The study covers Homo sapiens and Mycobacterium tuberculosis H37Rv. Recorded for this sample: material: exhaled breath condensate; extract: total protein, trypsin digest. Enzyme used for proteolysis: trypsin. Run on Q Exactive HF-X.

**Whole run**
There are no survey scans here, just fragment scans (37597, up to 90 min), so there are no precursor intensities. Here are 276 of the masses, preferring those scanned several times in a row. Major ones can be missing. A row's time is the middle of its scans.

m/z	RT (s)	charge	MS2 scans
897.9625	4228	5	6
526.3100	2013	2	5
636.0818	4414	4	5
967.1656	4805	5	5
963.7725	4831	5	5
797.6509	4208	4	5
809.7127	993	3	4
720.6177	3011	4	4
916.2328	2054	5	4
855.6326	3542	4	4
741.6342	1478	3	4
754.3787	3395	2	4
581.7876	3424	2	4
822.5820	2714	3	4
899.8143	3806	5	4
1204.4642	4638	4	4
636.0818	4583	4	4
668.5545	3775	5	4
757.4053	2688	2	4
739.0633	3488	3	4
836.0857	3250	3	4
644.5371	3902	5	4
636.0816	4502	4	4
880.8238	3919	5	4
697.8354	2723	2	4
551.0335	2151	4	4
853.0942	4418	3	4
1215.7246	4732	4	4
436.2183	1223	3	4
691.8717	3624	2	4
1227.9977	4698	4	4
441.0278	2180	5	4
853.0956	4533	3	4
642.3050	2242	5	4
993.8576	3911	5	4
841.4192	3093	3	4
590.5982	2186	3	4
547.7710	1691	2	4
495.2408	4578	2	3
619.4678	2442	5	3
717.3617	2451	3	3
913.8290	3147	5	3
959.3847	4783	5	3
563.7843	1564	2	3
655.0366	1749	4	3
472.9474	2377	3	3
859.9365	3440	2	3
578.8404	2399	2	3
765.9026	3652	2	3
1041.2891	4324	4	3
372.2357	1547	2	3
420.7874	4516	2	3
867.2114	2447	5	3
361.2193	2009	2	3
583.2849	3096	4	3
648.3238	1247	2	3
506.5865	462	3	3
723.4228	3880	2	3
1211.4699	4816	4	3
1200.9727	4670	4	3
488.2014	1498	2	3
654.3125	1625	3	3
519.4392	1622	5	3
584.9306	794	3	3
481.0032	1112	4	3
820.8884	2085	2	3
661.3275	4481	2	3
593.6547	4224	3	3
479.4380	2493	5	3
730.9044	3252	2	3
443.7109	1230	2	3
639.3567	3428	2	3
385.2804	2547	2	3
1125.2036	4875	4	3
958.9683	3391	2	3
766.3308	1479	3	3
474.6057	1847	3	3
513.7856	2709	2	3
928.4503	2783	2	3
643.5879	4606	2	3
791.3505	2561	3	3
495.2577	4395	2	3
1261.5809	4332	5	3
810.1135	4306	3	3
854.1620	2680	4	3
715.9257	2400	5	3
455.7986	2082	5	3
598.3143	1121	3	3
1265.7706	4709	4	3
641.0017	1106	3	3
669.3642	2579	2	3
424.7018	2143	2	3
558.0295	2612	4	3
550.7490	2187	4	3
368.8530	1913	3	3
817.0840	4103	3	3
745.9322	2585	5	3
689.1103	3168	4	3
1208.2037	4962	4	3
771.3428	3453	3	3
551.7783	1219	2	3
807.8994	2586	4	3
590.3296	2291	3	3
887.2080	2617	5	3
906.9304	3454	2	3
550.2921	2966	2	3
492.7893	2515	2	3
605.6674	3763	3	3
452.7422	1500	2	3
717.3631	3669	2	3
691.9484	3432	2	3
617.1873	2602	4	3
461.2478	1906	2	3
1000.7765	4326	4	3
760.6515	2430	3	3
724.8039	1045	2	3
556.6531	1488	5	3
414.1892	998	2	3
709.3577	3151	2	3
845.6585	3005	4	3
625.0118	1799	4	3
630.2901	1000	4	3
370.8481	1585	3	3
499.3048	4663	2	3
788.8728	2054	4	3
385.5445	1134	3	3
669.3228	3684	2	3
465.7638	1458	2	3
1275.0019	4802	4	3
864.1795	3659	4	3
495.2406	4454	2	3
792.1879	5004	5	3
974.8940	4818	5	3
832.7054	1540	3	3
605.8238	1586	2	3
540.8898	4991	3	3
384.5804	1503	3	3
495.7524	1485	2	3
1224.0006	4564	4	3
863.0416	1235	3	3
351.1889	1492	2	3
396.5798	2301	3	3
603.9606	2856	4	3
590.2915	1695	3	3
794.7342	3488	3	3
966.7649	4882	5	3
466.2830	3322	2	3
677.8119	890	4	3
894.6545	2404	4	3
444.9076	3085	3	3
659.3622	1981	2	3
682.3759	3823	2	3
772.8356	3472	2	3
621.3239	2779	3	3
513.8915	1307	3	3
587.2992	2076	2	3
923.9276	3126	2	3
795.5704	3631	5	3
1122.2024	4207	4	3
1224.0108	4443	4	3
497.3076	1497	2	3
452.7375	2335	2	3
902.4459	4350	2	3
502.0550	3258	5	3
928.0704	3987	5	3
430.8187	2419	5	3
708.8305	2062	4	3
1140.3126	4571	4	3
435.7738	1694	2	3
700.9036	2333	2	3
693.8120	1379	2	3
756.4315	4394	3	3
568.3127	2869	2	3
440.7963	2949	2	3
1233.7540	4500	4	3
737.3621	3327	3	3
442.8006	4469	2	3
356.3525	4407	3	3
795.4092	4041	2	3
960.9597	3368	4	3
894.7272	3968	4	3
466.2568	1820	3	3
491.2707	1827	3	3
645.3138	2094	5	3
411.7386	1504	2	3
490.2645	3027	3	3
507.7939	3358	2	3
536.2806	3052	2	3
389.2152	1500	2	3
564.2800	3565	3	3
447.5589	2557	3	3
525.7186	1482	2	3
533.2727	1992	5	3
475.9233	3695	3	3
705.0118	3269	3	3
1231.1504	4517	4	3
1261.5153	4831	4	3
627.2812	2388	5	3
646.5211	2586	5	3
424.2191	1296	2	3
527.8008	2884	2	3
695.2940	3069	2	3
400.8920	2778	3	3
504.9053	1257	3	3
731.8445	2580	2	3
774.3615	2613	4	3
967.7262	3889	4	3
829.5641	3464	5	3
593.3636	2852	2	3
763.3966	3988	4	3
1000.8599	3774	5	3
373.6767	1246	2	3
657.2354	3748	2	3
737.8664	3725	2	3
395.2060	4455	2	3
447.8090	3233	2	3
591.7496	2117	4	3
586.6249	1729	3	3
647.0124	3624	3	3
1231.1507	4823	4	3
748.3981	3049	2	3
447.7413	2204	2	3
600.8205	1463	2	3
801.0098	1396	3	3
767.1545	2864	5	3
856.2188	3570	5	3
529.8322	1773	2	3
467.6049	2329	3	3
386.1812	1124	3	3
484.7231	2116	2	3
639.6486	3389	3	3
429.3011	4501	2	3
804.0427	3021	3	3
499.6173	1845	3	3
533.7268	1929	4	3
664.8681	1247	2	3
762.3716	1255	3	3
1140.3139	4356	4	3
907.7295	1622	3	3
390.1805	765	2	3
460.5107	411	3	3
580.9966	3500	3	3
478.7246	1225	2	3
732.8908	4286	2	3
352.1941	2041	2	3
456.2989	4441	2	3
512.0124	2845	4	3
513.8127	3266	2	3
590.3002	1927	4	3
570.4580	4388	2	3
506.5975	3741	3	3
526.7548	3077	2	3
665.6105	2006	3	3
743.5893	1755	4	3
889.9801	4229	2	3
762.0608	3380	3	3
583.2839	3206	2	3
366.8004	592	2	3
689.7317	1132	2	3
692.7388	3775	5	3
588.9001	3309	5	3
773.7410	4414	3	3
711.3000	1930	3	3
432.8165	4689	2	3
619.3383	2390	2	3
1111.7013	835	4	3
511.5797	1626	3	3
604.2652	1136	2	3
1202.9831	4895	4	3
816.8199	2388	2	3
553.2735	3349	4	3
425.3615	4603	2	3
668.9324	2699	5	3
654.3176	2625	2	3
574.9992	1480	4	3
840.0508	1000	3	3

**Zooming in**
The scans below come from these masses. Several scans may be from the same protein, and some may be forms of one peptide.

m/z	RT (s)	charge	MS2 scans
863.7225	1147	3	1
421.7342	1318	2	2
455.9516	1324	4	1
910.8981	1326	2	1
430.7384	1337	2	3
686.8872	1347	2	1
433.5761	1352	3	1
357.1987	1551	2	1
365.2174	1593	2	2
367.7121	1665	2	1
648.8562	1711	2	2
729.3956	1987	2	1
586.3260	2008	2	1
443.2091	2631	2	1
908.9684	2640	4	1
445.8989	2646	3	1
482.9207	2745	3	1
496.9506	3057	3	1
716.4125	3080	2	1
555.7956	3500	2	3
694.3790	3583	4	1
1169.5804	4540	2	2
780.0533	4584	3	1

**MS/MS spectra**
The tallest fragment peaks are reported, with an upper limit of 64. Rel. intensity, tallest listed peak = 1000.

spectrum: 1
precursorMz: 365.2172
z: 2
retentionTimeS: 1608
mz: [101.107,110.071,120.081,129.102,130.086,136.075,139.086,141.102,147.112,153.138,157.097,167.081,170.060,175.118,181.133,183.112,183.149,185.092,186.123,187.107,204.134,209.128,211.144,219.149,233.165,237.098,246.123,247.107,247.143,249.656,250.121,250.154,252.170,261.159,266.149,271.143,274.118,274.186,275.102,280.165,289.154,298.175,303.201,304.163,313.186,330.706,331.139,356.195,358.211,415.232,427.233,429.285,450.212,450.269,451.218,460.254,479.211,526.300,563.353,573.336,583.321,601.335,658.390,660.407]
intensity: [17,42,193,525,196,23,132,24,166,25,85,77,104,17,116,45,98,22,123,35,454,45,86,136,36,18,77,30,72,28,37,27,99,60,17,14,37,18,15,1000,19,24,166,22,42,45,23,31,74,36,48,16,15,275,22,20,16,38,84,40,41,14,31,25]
What it could be:
- S[Dehydrated]PLFVGK: high, 90%
Ion assignments: b3+ 280.165; y1-H2O+ 129.102; y2+ 204.134; y4+ 450.269; y1-NH3+ 130.086; F immonium 120.081; y3+ 303.201; y1+ 147.112; FV-CO internal 219.149; a2+ 139.086; y2-H2O+ 186.123; a3+ 252.170; PL-CO internal 183.149; PL internal 211.144; VG internal 157.097; y5+ 563.353; b2+ 167.081; PLF internal 358.211; FV internal 247.143; LF internal 261.159; b4+ 427.233; y6++ 330.706; b6+ 583.321; b5+ 526.300; LF-CO internal 233.165; y2-NH3+ 187.107; y6+ 660.407; FVG internal 304.163; K immonium 101.107

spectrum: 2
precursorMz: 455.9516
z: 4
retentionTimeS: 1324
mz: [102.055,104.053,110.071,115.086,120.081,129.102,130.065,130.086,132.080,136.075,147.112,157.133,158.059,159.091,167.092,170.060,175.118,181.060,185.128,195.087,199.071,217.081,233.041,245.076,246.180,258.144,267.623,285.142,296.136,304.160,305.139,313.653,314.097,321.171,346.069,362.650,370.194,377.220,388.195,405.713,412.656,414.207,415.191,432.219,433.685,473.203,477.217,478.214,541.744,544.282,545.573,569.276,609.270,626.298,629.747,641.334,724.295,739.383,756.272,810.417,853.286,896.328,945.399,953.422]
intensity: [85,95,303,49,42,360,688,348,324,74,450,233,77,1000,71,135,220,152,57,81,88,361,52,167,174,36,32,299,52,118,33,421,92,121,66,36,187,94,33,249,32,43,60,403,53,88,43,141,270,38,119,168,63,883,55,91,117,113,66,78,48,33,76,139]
What it could be:
- DECM[Oxidation]VKWCAIGHQER: moderate, 65%
- DECMVKW[Oxidation]CAIGHQER: very low, 30%
Ion assignments under the best match: W immonium 159.091; y5+ 626.298; y5++ 313.653; y3+ 432.219; a2+ 217.081; H immonium 110.071; y4++ 285.142; y9-NH3++ 541.744; y7++ 405.713; AI-CO internal 157.133; y1+ 175.118; y6++ 370.194; y4+ 569.276; b2+ 245.076; CM[Oxidation]VK internal 478.214; y2+ 304.160; y6+ 739.383; M immonium 104.053; E immonium 102.055; GH internal 195.087; y7+ 810.417; GH-CO internal 167.092; y5-NH3+ 609.270; y3-NH3+ 415.191; AI internal 185.128; y3-H2O+ 414.207; y5-NH3++ 305.139

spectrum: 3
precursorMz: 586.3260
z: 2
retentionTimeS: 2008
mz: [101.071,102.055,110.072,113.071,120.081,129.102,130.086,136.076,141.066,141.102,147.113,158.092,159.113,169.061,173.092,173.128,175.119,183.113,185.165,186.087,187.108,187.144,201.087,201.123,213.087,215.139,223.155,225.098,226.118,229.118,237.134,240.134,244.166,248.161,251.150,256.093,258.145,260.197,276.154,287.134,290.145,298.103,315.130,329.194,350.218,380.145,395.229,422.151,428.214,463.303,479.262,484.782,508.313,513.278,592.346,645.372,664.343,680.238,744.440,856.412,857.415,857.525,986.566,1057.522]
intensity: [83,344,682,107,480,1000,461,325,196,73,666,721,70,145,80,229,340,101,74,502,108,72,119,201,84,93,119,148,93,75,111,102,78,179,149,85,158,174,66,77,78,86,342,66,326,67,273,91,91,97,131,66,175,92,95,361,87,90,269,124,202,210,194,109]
What it could be:
- NAELVHIFTK: very high, 99%
From: Dihydrolipoyl dehydrogenase (lpdC, P9WHH9, Mycobacterium tuberculosis)
Ion assignments: y1-H2O+ 129.102; a2+ 158.092; H immonium 110.072; y1+ 147.113; b2+ 186.087; F immonium 120.081; y1-NH3+ 130.086; y5+ 645.372; E immonium 102.055; b3+ 315.130; LVH internal 350.218; y3+ 395.229; y6+ 744.440; y7+ 857.525; y8+ 986.566; y2+ 248.161; y4+ 508.313; HI internal 251.150; b2-NH3+ 169.061; ELVH internal 479.262; AE internal 201.087; HI-CO internal 223.155; VH internal 237.134; LVHI internal 463.303; b9++ 513.278; b4+ 428.214; b6+ 664.343; b3-NH3+ 298.103; AE-CO internal 173.092; a3+ 287.134; y8-H2O++ 484.782

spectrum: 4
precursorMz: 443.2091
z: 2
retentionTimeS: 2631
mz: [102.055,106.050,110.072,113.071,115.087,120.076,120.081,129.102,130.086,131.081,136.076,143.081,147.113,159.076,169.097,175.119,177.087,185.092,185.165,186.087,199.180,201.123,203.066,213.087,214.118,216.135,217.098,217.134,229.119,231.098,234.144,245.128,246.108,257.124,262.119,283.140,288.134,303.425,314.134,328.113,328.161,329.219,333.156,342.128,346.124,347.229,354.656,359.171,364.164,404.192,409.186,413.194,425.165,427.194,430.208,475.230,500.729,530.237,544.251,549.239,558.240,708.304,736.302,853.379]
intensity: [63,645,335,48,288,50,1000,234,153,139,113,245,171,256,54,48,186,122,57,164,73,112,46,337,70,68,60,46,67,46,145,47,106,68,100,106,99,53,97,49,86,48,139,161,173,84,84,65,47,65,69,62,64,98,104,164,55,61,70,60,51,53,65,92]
What it could be:
- AAANFFSAS: very high, 99%
Ion assignments: F immonium 120.081; y1+ 106.050; a2+ 115.087; y2-H2O+ 159.076; b2+ 143.081; y2+ 177.087; b5+ 475.230; ANF internal 333.156; y3-H2O+ 246.108; b4+ 328.161; b3+ 214.118; NFF internal 409.186; AAN internal 257.124; AANF internal 404.192

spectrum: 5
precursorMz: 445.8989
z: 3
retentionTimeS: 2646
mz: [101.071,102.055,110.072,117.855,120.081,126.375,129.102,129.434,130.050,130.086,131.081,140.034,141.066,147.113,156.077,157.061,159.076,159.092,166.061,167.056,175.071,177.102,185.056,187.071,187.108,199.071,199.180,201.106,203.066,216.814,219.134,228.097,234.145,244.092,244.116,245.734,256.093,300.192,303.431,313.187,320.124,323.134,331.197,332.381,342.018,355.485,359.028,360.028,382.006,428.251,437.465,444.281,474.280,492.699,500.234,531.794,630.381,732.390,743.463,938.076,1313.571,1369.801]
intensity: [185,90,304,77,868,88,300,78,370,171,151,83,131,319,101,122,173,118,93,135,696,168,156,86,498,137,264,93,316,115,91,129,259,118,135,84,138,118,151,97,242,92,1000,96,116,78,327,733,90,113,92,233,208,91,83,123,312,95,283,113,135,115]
What it could be:
- DSADGFLK[Carboxymethyl]IPSK: moderate, 75%
Ion assignments: y3+ 331.197; F immonium 120.081; a2+ 175.071; y1+ 147.113; b2+ 203.066; y5+ 630.381; y1-H2O+ 129.102; y6+ 743.463; y2+ 234.145; DGF internal 320.124; y4+ 444.281; y8++ 474.280; SA internal 159.076; y1-NH3+ 130.086; b2-H2O+ 185.056; SA-CO internal 131.081; b3-H2O+ 256.093; SA-H2O internal 141.066; y9++ 531.794; LK[Carboxymethyl] internal 300.192; ADG internal 244.092; y3-H2O+ 313.187; AD internal 187.071

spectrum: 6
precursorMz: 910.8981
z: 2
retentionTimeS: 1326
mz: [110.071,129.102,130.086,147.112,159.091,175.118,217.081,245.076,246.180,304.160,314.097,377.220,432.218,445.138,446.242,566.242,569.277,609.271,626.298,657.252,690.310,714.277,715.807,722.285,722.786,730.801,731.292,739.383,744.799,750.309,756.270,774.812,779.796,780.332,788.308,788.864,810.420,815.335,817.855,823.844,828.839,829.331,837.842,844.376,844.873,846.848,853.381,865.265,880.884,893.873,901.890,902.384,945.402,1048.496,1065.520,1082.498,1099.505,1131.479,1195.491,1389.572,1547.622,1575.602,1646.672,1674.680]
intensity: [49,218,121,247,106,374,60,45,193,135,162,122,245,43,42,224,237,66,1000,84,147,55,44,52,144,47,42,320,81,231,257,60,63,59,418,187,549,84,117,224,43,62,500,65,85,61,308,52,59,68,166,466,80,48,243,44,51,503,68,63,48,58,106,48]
What it could be:
- DECM[Oxidation]VKWCAIGHQER: very high, 99%
Ion assignments: y5+ 626.298; y7+ 810.420; precursor-NH3++ 902.384; y1+ 175.118; y6+ 739.383; y14++ 853.381; y3+ 432.218; y4+ 569.277; b13-H2O++ 750.309; b14++ 823.844; y13++ 788.864; precursor-H2O++ 901.890; y2+ 304.160; W immonium 159.091; b14+ 1646.672; y14-NH3++ 844.873; b10+ 1195.491; y5-NH3+ 609.271; y14-H2O++ 844.376; b12+ 1389.572; a2+ 217.081; b6+ 722.285; y9+ 1099.505; H immonium 110.071; b2+ 245.076

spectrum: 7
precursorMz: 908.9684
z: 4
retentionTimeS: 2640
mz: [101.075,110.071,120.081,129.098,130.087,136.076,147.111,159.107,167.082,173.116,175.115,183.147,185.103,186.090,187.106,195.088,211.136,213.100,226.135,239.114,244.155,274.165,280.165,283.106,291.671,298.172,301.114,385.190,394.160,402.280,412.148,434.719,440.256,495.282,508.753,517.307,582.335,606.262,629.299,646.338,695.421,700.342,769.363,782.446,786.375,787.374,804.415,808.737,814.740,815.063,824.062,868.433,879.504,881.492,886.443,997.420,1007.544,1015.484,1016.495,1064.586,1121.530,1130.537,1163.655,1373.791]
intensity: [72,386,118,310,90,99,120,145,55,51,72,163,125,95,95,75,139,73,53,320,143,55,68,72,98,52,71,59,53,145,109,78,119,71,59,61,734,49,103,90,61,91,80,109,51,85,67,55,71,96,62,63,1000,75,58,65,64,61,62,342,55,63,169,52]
What it could be:
- HTFSGVASVESSSGEAFHVGK[Carbamidomethyl]TPIVGQPSIPGGPVR: very low, 20%
- HTFSGVASVESSSGEAFH[Carbamidomethyl]VGKTPIVGQPSIPGGPVR: very low, 10%
Ion assignments under the best match: y9+ 879.504; y6+ 582.335; H immonium 110.071; y11+ 1064.586; b2+ 239.114; y12+ 1163.655; y9++ 440.256; F immonium 120.081; y8+ 782.446; b6+ 629.299; y6++ 291.671; SV internal 187.106; b7+ 700.342; b8+ 787.374; b8-H2O+ 769.363; b9-H2O++ 434.719; y10-H2O++ 495.282; b9-H2O+ 868.433; b22++ 1130.537; b10+ 13C 1016.495; y7+ 695.421; b10+ 1015.484; b8-H2O++ 385.190; b9+ 886.443; b22-H2O++ 1121.530; y14+ 1373.791; b23+++ 786.375

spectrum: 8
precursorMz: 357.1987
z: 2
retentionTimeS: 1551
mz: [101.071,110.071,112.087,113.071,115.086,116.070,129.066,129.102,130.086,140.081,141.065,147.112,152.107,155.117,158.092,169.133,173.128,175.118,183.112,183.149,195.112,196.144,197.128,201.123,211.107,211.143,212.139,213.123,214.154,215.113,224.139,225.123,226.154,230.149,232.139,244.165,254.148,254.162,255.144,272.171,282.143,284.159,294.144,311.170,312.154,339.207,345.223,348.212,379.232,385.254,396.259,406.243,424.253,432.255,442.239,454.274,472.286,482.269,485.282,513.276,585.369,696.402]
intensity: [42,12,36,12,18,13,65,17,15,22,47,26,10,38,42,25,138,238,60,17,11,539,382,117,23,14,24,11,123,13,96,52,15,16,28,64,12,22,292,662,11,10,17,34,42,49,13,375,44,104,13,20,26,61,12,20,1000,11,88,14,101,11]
What it could be:
- D[Dehydrated]LASLGR: low, 40%
Ion assignments: y1+ 175.118; y5-H2O+ 485.282; y4+ 432.255; a2+ 183.112; y1-NH3+ 158.092; R-NH3 immonium 112.087; y2+ 232.139; b2+ 211.107; y2-NH3+ 215.113; y3+ 345.223; a3+ 254.148; b3+ 282.143

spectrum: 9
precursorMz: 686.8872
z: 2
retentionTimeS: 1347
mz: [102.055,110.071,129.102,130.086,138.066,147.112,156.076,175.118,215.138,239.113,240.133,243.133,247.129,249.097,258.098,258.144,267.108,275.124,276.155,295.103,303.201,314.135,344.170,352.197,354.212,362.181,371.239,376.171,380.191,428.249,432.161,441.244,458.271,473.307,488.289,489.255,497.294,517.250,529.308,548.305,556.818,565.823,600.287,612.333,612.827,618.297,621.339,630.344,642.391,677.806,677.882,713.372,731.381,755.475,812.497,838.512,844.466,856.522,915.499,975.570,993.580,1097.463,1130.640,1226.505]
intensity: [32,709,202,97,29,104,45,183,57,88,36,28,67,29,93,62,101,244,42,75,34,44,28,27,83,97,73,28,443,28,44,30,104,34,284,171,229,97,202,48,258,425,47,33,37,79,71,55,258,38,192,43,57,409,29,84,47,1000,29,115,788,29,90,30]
What it could be:
- IQ[Deamidated]HHTLLASPVR: very high, 99%
Ion assignments: y8+ 856.522; y9+ 993.580; H immonium 110.071; b3+ 380.191; y10++ 565.823; y7+ 755.475; y9-H2O++ 488.289; y10-H2O++ 556.818; y6+ 642.391; HH internal 275.124; y9++ 497.294; y5+ 529.308; precursor-H2O++ 677.882; y1+ 175.118; a4+ 489.255; y9-H2O+ 975.570; y4+ 458.271; Q[Deamidated]H internal 267.108; b4+ 517.250; b3-H2O+ 362.181; y10+ 1130.640; HT internal 239.113; y8-H2O+ 838.512; y3-NH3+ 354.212; b5+ 618.297; y3+ 371.239; y11-H2O++ 621.339; HH-CO internal 247.129; a2+ 215.138; b6+ 731.381; y11++ 630.344; b5-H2O+ 600.287; b7+ 844.466; b6-H2O+ 713.372; y4-NH3+ 441.244; b8+ 915.499; b2+ 243.133; HHT internal 376.171; a3+ 352.197

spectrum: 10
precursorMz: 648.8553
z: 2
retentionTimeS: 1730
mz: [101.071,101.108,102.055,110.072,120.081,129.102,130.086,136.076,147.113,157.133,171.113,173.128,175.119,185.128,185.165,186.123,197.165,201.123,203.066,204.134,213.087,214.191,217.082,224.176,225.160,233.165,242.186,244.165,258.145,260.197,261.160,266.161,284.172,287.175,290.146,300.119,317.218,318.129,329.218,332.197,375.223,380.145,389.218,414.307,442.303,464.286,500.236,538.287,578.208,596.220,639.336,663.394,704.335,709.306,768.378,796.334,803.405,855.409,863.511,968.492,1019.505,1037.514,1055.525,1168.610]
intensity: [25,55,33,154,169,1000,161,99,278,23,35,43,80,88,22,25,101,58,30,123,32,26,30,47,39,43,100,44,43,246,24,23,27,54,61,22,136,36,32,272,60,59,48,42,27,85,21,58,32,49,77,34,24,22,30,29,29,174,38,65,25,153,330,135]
What it could be:
- KLSISETYDLK: very high, 99%
Ion assignments: y1-H2O+ 129.102; y9+ 1055.525; y1+ 147.113; y2+ 260.197; y7+ 855.409; y1-NH3+ 130.086; b9+ 1037.514; y10+ 1168.610; b2+ 242.186; Y immonium 136.076; y5+ 639.336; y8+ 968.492; y3+ 375.223; TYD internal 380.145; y4+ 538.287; a1+ 101.108; b2-H2O+ 224.176; a4+ 414.307; b2-NH3+ 225.160; SET internal 318.129; E immonium 102.055; b3+ 329.218; y6+ 768.378; b4+ 442.303; a2+ 214.191; b9-H2O+ 1019.505; SET-H2O internal 300.119

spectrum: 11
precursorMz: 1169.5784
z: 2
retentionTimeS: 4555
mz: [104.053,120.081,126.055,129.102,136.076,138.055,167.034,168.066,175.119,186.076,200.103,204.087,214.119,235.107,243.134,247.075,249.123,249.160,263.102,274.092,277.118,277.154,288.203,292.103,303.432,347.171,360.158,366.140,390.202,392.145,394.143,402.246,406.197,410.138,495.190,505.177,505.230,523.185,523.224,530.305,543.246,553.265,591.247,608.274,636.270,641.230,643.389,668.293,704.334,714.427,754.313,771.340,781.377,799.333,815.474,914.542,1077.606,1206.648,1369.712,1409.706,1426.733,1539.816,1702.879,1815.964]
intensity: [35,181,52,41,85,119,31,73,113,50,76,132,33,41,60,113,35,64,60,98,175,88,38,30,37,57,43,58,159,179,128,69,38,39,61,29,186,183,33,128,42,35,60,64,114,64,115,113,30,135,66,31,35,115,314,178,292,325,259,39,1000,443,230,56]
What it could be:
- MDFELYLGYEYVTALQNLR: very high, 99%
Ion assignments: y12+ 1426.733; y13+ 1539.816; y10+ 1206.648; y7+ 815.474; y9+ 1077.606; y11+ 1369.712; y14+ 1702.879; DFEL internal 505.230; b4+ 523.185; F immonium 120.081; DFE internal 392.145; y8+ 914.542; FE internal 277.118; FEL internal 390.202; y6+ 714.427; b3+ 394.143; y4+ 530.305; y5+ 643.389; b6+ 799.333; b5+ 636.270; b2+ 247.075; y1+ 175.119; LY internal 277.154; Y immonium 136.076; y3+ 402.246; LY-CO internal 249.160; a5+ 608.274; a4+ 495.190; EL internal 243.134; DF internal 263.102; y15+ 1815.964; DF-CO internal 235.107; y12-NH3+ 1409.706; ELY internal 406.197; y2+ 288.203; FELY internal 553.265; M immonium 104.053; FE-CO internal 249.123; a6+ 771.340; b4-H2O+ 505.177

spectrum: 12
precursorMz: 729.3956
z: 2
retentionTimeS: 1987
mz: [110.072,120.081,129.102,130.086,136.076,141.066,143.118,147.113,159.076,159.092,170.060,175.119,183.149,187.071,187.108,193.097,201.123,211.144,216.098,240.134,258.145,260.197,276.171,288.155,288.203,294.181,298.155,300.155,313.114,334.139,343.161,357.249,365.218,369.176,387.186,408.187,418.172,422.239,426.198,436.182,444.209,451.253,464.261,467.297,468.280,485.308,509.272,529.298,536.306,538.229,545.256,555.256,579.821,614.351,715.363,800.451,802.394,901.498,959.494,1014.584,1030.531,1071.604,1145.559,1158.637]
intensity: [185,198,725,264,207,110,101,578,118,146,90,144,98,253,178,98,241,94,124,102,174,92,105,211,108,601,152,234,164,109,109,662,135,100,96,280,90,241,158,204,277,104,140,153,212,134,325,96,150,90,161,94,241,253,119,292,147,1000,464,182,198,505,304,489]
What it could be:
- ADLSGITK[Carboxymethyl]EQPLK: moderate, 75%
Ion assignments: y7+ 901.498; y1-H2O+ 129.102; y3+ 357.249; y1+ 147.113; y9+ 1071.604; y10+ 1158.637; y6+ 800.451; b5+ 444.209; y1-NH3+ 130.086; y5+ 614.351; b2+ 187.071; LS internal 201.123; y10++ 579.821; b3+ 300.155; y4-NH3+ 468.280; TK[Carboxymethyl] internal 288.155; y8+ 1014.584; LSG internal 258.145; TK[Carboxymethyl]EQ internal 545.256; b5-H2O+ 426.198; y4-H2O+ 467.297; y9++ 536.306; y4+ 485.308; a2+ 159.076; y7++ 451.253; LSG-H2O internal 240.134; b4-H2O+ 369.176; PL-CO internal 183.149; b4+ 387.186; PL internal 211.144; y2+ 260.197

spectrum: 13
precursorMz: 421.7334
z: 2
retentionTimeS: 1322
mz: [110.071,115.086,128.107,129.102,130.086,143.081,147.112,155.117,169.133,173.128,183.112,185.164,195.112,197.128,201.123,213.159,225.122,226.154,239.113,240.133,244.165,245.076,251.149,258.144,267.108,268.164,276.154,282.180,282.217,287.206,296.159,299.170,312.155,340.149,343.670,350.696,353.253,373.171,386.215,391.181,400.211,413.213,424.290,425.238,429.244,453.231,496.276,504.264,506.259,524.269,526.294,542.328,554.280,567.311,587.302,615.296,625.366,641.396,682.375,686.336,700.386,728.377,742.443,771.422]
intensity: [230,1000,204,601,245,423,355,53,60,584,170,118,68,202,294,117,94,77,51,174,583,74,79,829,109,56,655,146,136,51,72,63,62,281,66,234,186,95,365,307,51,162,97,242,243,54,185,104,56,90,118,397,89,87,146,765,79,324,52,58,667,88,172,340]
What it could be:
- AALT[Dehydrated]IDEK: high, 90%
Ion assignments: a2+ 115.086; y2-H2O+ 258.144; y6+ 700.386; y2+ 276.154; y1-H2O+ 129.102; b2+ 143.081; y7++ 386.215; y1+ 147.112; y7+ 771.422; y3+ 391.181; y1-NH3+ 130.086; LT[Dehydrated]ID internal 425.238; y6++ 350.696; LT[Dehydrated] internal 197.128; y5+ 587.302; y4+ 504.264; y3-H2O+ 373.171; b6+ 567.311; DE internal 245.076; T[Dehydrated]ID internal 312.155; LT[Dehydrated]-CO internal 169.133; ALT[Dehydrated] internal 268.164; y6-H2O+ 682.375

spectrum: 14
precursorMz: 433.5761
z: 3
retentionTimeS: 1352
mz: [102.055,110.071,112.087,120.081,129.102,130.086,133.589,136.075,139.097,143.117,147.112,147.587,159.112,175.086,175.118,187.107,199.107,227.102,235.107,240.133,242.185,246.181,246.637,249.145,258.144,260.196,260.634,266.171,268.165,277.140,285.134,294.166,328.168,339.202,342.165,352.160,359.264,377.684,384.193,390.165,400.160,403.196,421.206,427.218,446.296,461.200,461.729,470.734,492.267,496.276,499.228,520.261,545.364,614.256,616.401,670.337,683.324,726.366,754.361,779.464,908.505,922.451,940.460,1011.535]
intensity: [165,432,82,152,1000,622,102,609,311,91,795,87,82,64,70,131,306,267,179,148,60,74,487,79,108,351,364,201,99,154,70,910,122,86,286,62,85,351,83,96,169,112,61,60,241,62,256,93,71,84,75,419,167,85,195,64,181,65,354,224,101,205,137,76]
What it could be:
- [Carbamidomethyl]-YFPAFEKVLK: very low, 35%
Ion assignments: y1-H2O+ 129.102; y1+ 147.112; y1-NH3+ 130.086; Y immonium 136.075; b8++ 520.261; y2+ 260.196; b7-H2O++ 461.729; b7-H2O+ 922.451; y5+ 616.401; b5+ 683.324; E immonium 102.055; F immonium 120.081; b7+ 940.460; b7++ 470.734; y3+ 359.264; y2-H2O+ 242.185

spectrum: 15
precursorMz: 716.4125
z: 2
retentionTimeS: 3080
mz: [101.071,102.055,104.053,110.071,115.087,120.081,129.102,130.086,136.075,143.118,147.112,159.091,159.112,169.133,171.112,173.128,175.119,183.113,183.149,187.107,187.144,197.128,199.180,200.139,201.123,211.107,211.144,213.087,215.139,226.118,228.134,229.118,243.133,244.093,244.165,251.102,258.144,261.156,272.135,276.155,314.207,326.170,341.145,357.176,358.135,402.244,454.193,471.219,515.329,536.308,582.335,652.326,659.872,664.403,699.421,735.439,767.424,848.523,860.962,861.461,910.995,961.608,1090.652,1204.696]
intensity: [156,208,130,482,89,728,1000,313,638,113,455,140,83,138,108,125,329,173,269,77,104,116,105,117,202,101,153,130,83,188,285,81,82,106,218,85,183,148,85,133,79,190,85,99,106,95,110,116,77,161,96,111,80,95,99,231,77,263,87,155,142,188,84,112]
What it could be:
- LNNELLAKFLEK: very high, 99%
Ion assignments: y1-H2O+ 129.102; F immonium 120.081; y1+ 147.112; y1-NH3+ 130.086; b2+ 228.134; y7+ 848.523; y6+ 735.439; E immonium 102.055; y8+ 961.608; y2-H2O+ 258.144; y4+ 536.308; y2+ 276.155; a2+ 200.139; b4+ 471.219; y10+ 1204.696; b4-NH3+ 454.193; NNE internal 358.135; b2-NH3+ 211.107; NEL internal 357.176; y5+ 664.403; y9+ 1090.652; y11++ 659.872

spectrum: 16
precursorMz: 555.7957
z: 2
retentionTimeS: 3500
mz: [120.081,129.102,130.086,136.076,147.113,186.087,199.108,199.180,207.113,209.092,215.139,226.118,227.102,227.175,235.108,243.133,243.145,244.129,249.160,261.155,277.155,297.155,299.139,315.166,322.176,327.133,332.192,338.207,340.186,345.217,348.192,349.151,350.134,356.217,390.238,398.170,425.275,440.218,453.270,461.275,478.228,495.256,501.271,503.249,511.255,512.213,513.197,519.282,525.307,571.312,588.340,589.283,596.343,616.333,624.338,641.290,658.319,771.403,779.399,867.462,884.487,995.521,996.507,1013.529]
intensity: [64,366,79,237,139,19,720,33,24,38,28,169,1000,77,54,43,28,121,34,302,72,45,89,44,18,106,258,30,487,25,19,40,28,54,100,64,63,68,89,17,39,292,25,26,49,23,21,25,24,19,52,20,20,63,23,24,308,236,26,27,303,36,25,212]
What it could be:
- PELLYYANK: very high, 99%
Ion assignments: b2+ 227.102; a2+ 199.108; b3+ 340.186; y1-H2O+ 129.102; y5+ 658.319; y7+ 884.487; y2+ 261.155; y4+ 495.256; y3+ 332.192; Y immonium 136.076; y6+ 771.403; y8+ 1013.529; y1+ 147.113; y2-NH3+ 244.129; YY internal 327.133; LLY internal 390.238; b4+ 453.270; YY-CO internal 299.139; y1-NH3+ 130.086; LL internal 227.175; LY internal 277.155; LYY internal 440.218; YYA internal 398.170; a4+ 425.275; b5+ 616.333; ELL internal 356.217; YA internal 235.108; a5+ 588.340; LYYA internal 511.255; y3-NH3+ 315.166; EL internal 243.133; YAN internal 349.151; y4-NH3+ 478.228; b2-H2O+ 209.092; y8-H2O+ 995.521; LY-CO internal 249.160; LL-CO internal 199.180; ELL-H2O internal 338.207; EL-CO internal 215.139; y2-H2O+ 243.145; y7-NH3+ 867.462; b6+ 779.399; y8-NH3+ 996.507; ELLY internal 519.282; y5-NH3+ 641.290; YA-CO internal 207.113; YYAN internal 512.213; AN internal 186.087; b3-H2O+ 322.176

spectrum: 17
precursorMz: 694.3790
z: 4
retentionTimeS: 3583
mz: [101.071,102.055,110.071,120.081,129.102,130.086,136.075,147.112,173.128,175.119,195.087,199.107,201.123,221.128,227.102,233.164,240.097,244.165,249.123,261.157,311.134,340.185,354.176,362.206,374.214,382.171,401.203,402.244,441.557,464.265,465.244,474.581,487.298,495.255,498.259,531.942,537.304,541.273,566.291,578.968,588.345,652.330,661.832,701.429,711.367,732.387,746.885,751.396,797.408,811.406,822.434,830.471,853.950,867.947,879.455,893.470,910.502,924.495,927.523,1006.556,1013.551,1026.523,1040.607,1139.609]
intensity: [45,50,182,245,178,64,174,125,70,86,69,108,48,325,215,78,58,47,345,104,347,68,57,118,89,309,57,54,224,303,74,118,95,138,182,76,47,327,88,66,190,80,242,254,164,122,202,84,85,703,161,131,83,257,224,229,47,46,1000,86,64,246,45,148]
What it could be:
- HGELLGGHLVGHDVAELLPELTLAQR: very high, 99%
From: Dihydrolipoyl dehydrogenase (lpdC, P9WHH9, Mycobacterium tuberculosis)
Ion assignments: y8+ 927.523; b16++ 811.406; b16+++ 541.273; y8++ 464.265; b17++ 867.947; y6+ 701.429; b13++ 661.832; b13+++ 441.557; PE internal 227.102; b15++ 746.885; y5+ 588.345; H immonium 110.071; b15+++ 498.259; b14++ 711.367; y7+ 830.471; b14+++ 474.581; PE-CO internal 199.107; y4+ 487.298; y3+ 374.214; y1+ 175.119; b2+ 195.087; LPE internal 340.185; b17+++ 578.968; b10+ 1013.551; b8++ 401.203; E immonium 102.055; y8-NH3+ 910.502; b18++ 924.495; y9+ 1040.607; Q immonium 101.071
Further peaks fit a co-eluting peptide: TFLFFSQEIQK, 2+, precursor 694.36. Ions: y1+ 147.112; b2+ 249.123; b3+ 362.206; y6+ 732.387; y7+ 879.455; y8+ 1026.523; y9+ 1139.609

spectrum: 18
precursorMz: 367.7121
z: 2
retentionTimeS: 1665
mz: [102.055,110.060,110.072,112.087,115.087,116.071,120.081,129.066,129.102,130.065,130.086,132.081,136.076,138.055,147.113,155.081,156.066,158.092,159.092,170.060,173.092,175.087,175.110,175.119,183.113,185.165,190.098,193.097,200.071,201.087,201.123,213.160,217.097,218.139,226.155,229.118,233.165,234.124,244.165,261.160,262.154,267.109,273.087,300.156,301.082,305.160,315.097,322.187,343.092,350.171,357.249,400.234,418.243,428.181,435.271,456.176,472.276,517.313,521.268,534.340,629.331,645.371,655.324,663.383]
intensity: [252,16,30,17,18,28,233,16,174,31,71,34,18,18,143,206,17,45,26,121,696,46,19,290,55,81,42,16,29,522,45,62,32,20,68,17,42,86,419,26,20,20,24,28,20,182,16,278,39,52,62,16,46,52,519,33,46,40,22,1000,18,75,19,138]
What it could be: not identified

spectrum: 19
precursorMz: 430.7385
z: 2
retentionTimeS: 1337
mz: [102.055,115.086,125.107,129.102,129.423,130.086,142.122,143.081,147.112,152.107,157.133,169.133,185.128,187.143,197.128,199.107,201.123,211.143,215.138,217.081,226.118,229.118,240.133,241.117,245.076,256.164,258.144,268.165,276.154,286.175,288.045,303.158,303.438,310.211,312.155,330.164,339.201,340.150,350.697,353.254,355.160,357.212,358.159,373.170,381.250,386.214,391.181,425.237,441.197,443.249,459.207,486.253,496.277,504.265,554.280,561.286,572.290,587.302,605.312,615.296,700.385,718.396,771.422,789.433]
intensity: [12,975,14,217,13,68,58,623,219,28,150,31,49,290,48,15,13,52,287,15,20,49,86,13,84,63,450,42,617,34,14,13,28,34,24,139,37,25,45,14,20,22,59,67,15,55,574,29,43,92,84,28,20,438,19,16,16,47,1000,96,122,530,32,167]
Against scan 13, this peptide measures about 18.01 Da heavier. Recurring here: that scan's b2+, y1+, y2+, y3+ and y4+. Moved by the same mass: that scan's y5+ to 605.312, y6+ to 718.396, y7+ to 789.433.
What it could be:
- AALTIDEK: very high, 99%
Ion assignments: y5+ 605.312; a2+ 115.086; b2+ 143.081; y2+ 276.154; y3+ 391.181; y6+ 718.396; y2-H2O+ 258.144; y4+ 504.265; LT-CO internal 187.143; LT internal 215.138; y1+ 147.112; y1-H2O+ 129.102; y7+ 789.433; AL-CO internal 157.133; TID internal 330.164; y6-H2O+ 700.385; LTID internal 443.249; TIDE internal 459.207; DE internal 245.076; y1-NH3+ 130.086; y3-H2O+ 373.170; b3+ 256.164; IDE internal 358.159; y7-H2O++ 386.214; ID internal 229.118; AL internal 185.128; LT-H2O internal 197.128; y5-H2O+ 587.302; y6-H2O++ 350.697; ALT-H2O internal 268.165; b4-H2O+ 339.201; ALT internal 286.175; y7-H2O+ 771.422; y4-H2O+ 486.253; IDE-H2O internal 340.150; TID-H2O internal 312.155; b4+ 357.212; DE-CO internal 217.081; ID-CO internal 201.123; y5++ 303.158; E immonium 102.055

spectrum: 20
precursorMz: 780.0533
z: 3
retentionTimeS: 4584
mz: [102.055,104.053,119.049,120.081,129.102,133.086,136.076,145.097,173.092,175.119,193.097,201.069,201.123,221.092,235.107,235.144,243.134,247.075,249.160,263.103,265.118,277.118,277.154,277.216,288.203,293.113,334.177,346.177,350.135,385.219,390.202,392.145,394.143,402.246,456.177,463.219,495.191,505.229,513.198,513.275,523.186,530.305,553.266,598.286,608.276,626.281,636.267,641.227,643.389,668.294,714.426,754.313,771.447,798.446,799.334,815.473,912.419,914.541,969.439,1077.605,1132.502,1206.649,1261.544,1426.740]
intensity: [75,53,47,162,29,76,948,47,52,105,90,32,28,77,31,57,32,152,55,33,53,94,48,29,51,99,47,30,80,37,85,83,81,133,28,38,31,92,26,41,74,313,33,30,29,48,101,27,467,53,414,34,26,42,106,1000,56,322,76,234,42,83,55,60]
Same neutral mass as scan 11, in a different charge state and at about the same time. Shared peaks include scan 11's y4+, y5+, y6+, y7+, y8+, y9+, y10+ and y12+.
What it could be:
- MDFELYLGYEYVTALQNLR: very high, 99%
Ion assignments: y7+ 815.473; Y immonium 136.076; y5+ 643.389; y6+ 714.426; y8+ 914.541; y4+ 530.305; y9+ 1077.605; F immonium 120.081; b2+ 247.075; y3+ 402.246; b6+ 799.334; y1+ 175.119; b5+ 636.267; YE internal 293.113; FE internal 277.118; DFEL internal 505.229; GY-CO internal 193.097; FEL internal 390.202; y10+ 1206.649; DFE internal 392.145; b3+ 394.143; GYE internal 350.135; GY internal 221.092; b8+ 969.439; E immonium 102.055; b4+ 523.186; y12+ 1426.740; b7+ 912.419; b10+ 1261.544; LY-CO internal 249.160; YE-CO internal 265.118; M immonium 104.053; TA internal 173.092; y2+ 288.203; LY internal 277.154; YLG internal 334.177; TA-CO internal 145.097; b9+ 1132.502; y7-NH3+ 798.446; y4-NH3+ 513.275; LGYE internal 463.219; y3-NH3+ 385.219; DF internal 263.103; FELY internal 553.266; EL internal 243.134; a4+ 495.191; DF-CO internal 235.107; a5+ 608.276; YEY internal 456.177; VT internal 201.123; GYEY internal 513.198

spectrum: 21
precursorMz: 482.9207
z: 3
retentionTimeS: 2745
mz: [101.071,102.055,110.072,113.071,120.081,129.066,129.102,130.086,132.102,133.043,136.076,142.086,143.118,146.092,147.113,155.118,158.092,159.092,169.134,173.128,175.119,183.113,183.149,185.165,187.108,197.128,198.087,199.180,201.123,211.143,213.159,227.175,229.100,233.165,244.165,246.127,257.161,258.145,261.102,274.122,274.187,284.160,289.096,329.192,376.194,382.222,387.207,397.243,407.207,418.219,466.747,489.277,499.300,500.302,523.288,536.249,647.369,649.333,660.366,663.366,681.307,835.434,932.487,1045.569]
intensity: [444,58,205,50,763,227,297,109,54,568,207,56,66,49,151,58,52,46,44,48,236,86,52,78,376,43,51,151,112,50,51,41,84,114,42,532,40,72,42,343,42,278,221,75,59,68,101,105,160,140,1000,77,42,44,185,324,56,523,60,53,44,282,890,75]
What it could be:
- GAC[Carbamidomethyl]LLPK[Carboxymethyl]IETMR: moderate, 75%
Ion assignments: y7++ 466.747; y7+ 932.487; C(cam) immonium 133.043; C[Carbamidomethyl]L-CO internal 246.127; y5+ 649.333; a2+ 101.071; C[Carbamidomethyl]L internal 274.122; y4+ 536.249; y6+ 835.434; PK[Carboxymethyl] internal 284.160; y1+ 175.119; b2+ 129.066; b3+ 289.096; y8++ 523.288; y3+ 407.207; LL-CO internal 199.180; y6++ 418.219; LPK[Carboxymethyl] internal 397.243; C[Carbamidomethyl]LL internal 387.207; y8+ 1045.569; E immonium 102.055; y1-NH3+ 158.092; LP-CO internal 183.149; LP internal 211.143; a3+ 261.102; LL internal 227.175

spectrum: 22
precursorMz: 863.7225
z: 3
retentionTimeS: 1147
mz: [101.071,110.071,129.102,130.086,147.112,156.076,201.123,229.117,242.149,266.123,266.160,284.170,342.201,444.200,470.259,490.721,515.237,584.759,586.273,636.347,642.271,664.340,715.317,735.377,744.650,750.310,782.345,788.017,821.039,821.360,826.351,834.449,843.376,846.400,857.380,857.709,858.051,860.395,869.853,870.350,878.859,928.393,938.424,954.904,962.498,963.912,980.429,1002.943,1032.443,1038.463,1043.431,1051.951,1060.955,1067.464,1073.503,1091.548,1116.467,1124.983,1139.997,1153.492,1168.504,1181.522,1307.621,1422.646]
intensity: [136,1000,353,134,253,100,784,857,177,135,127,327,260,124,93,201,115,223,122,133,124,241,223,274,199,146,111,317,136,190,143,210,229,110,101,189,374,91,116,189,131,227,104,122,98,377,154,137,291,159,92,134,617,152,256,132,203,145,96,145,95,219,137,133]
What it could be:
- AGVLQGHAVQETDDTSHQEAAC[Carbamidomethyl]HK: high, 90%
Ion assignments: H immonium 110.071; y19++ 1060.955; y17++ 963.912; precursor-NH3+++ 858.051; y1-H2O+ 129.102; y2+ 284.170; y21+++ 788.017; y18++ 1032.443; y1+ 147.112; y7+ 843.376; y16++ 928.393; y6+ 715.317; y10++ 584.759; y21++ 1181.522; y20-NH3++ 1116.467; y8++ 490.721; y15-NH3++ 870.350; LQ internal 242.149; y8+ 980.429; y9+ 1067.464; y13++ 750.310; y20++ 1124.983; y7-NH3+ 826.351; a2+ 101.071; y22+++ 821.039; HQ internal 266.123; y19-H2O++ 1051.951; y1-NH3+ 130.086; y15++ 878.859; y2-H2O+ 266.160; y11++ 642.271; y3+ 444.200; y5+ 586.273; y17-H2O++ 954.904; y15-H2O++ 869.853; y4+ 515.237; y10+ 1168.504

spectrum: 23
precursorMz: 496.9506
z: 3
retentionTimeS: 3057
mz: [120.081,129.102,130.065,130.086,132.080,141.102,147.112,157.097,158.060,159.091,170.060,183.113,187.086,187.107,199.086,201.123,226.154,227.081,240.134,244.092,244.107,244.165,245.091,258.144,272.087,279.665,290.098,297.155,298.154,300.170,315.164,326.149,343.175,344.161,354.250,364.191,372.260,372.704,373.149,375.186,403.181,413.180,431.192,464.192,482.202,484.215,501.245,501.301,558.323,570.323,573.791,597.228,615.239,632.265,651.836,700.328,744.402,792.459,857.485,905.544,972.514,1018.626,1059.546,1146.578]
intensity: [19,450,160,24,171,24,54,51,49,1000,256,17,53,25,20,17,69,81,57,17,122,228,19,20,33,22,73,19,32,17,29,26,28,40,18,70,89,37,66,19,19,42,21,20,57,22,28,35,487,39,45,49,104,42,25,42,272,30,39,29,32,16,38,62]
What it could be:
- LNNELLAK[Carbamidomethyl]FLEK: very low, 35%
Ion assignments: y1-H2O+ 129.102; y1+ 147.112; y8-NH3++ 501.301; y6+ 792.459; y7+ 905.544; y1-NH3+ 130.086; y2-H2O+ 258.144; F immonium 120.081; y8+ 1018.626

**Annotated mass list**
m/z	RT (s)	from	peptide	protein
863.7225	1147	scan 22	AGVLQGHAVQETDDTSHQEAAC[Carbamidomethyl]HK	-
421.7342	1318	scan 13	AALT[Dehydrated]IDEK	-
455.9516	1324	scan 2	DECM[Oxidation]VKWCAIGHQER (site uncertain)	-
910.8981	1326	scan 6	DECM[Oxidation]VKWCAIGHQER	-
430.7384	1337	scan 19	AALTIDEK	-
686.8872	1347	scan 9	IQ[Deamidated]HHTLLASPVR	-
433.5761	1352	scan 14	[Carbamidomethyl]-YFPAFEKVLK (only a guess)	-
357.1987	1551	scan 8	D[Dehydrated]LASLGR (only a guess)	-
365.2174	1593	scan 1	S[Dehydrated]PLFVGK	-
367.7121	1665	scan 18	no label	-
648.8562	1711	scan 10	KLSISETYDLK	-
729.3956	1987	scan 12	ADLSGITK[Carboxymethyl]EQPLK (uncertain)	-
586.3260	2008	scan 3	NAELVHIFTK	lpdC
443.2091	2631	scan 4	AAANFFSAS	-
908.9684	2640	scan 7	HTFSGVASVESSSGEAFHVGK[Carbamidomethyl]TPIVGQPSIPGGPVR (only a guess)	-
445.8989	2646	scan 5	DSADGFLK[Carboxymethyl]IPSK (uncertain)	-
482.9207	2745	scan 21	GAC[Carbamidomethyl]LLPK[Carboxymethyl]IETMR (uncertain)	-
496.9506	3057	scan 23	LNNELLAK[Carbamidomethyl]FLEK (only a guess)	-
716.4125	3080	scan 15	LNNELLAKFLEK	-
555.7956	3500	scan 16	PELLYYANK	-
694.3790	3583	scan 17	HGELLGGHLVGHDVAELLPELTLAQR	lpdC
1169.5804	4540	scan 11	MDFELYLGYEYVTALQNLR	-
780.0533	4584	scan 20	MDFELYLGYEYVTALQNLR	-

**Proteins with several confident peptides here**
- Scans 3 and 17: 2 peptides of Dihydrolipoyl dehydrogenase (lpdC, P9WHH9, Mycobacterium tuberculosis). These scans cover residues 55-64 and 403-428 of its 464 residues.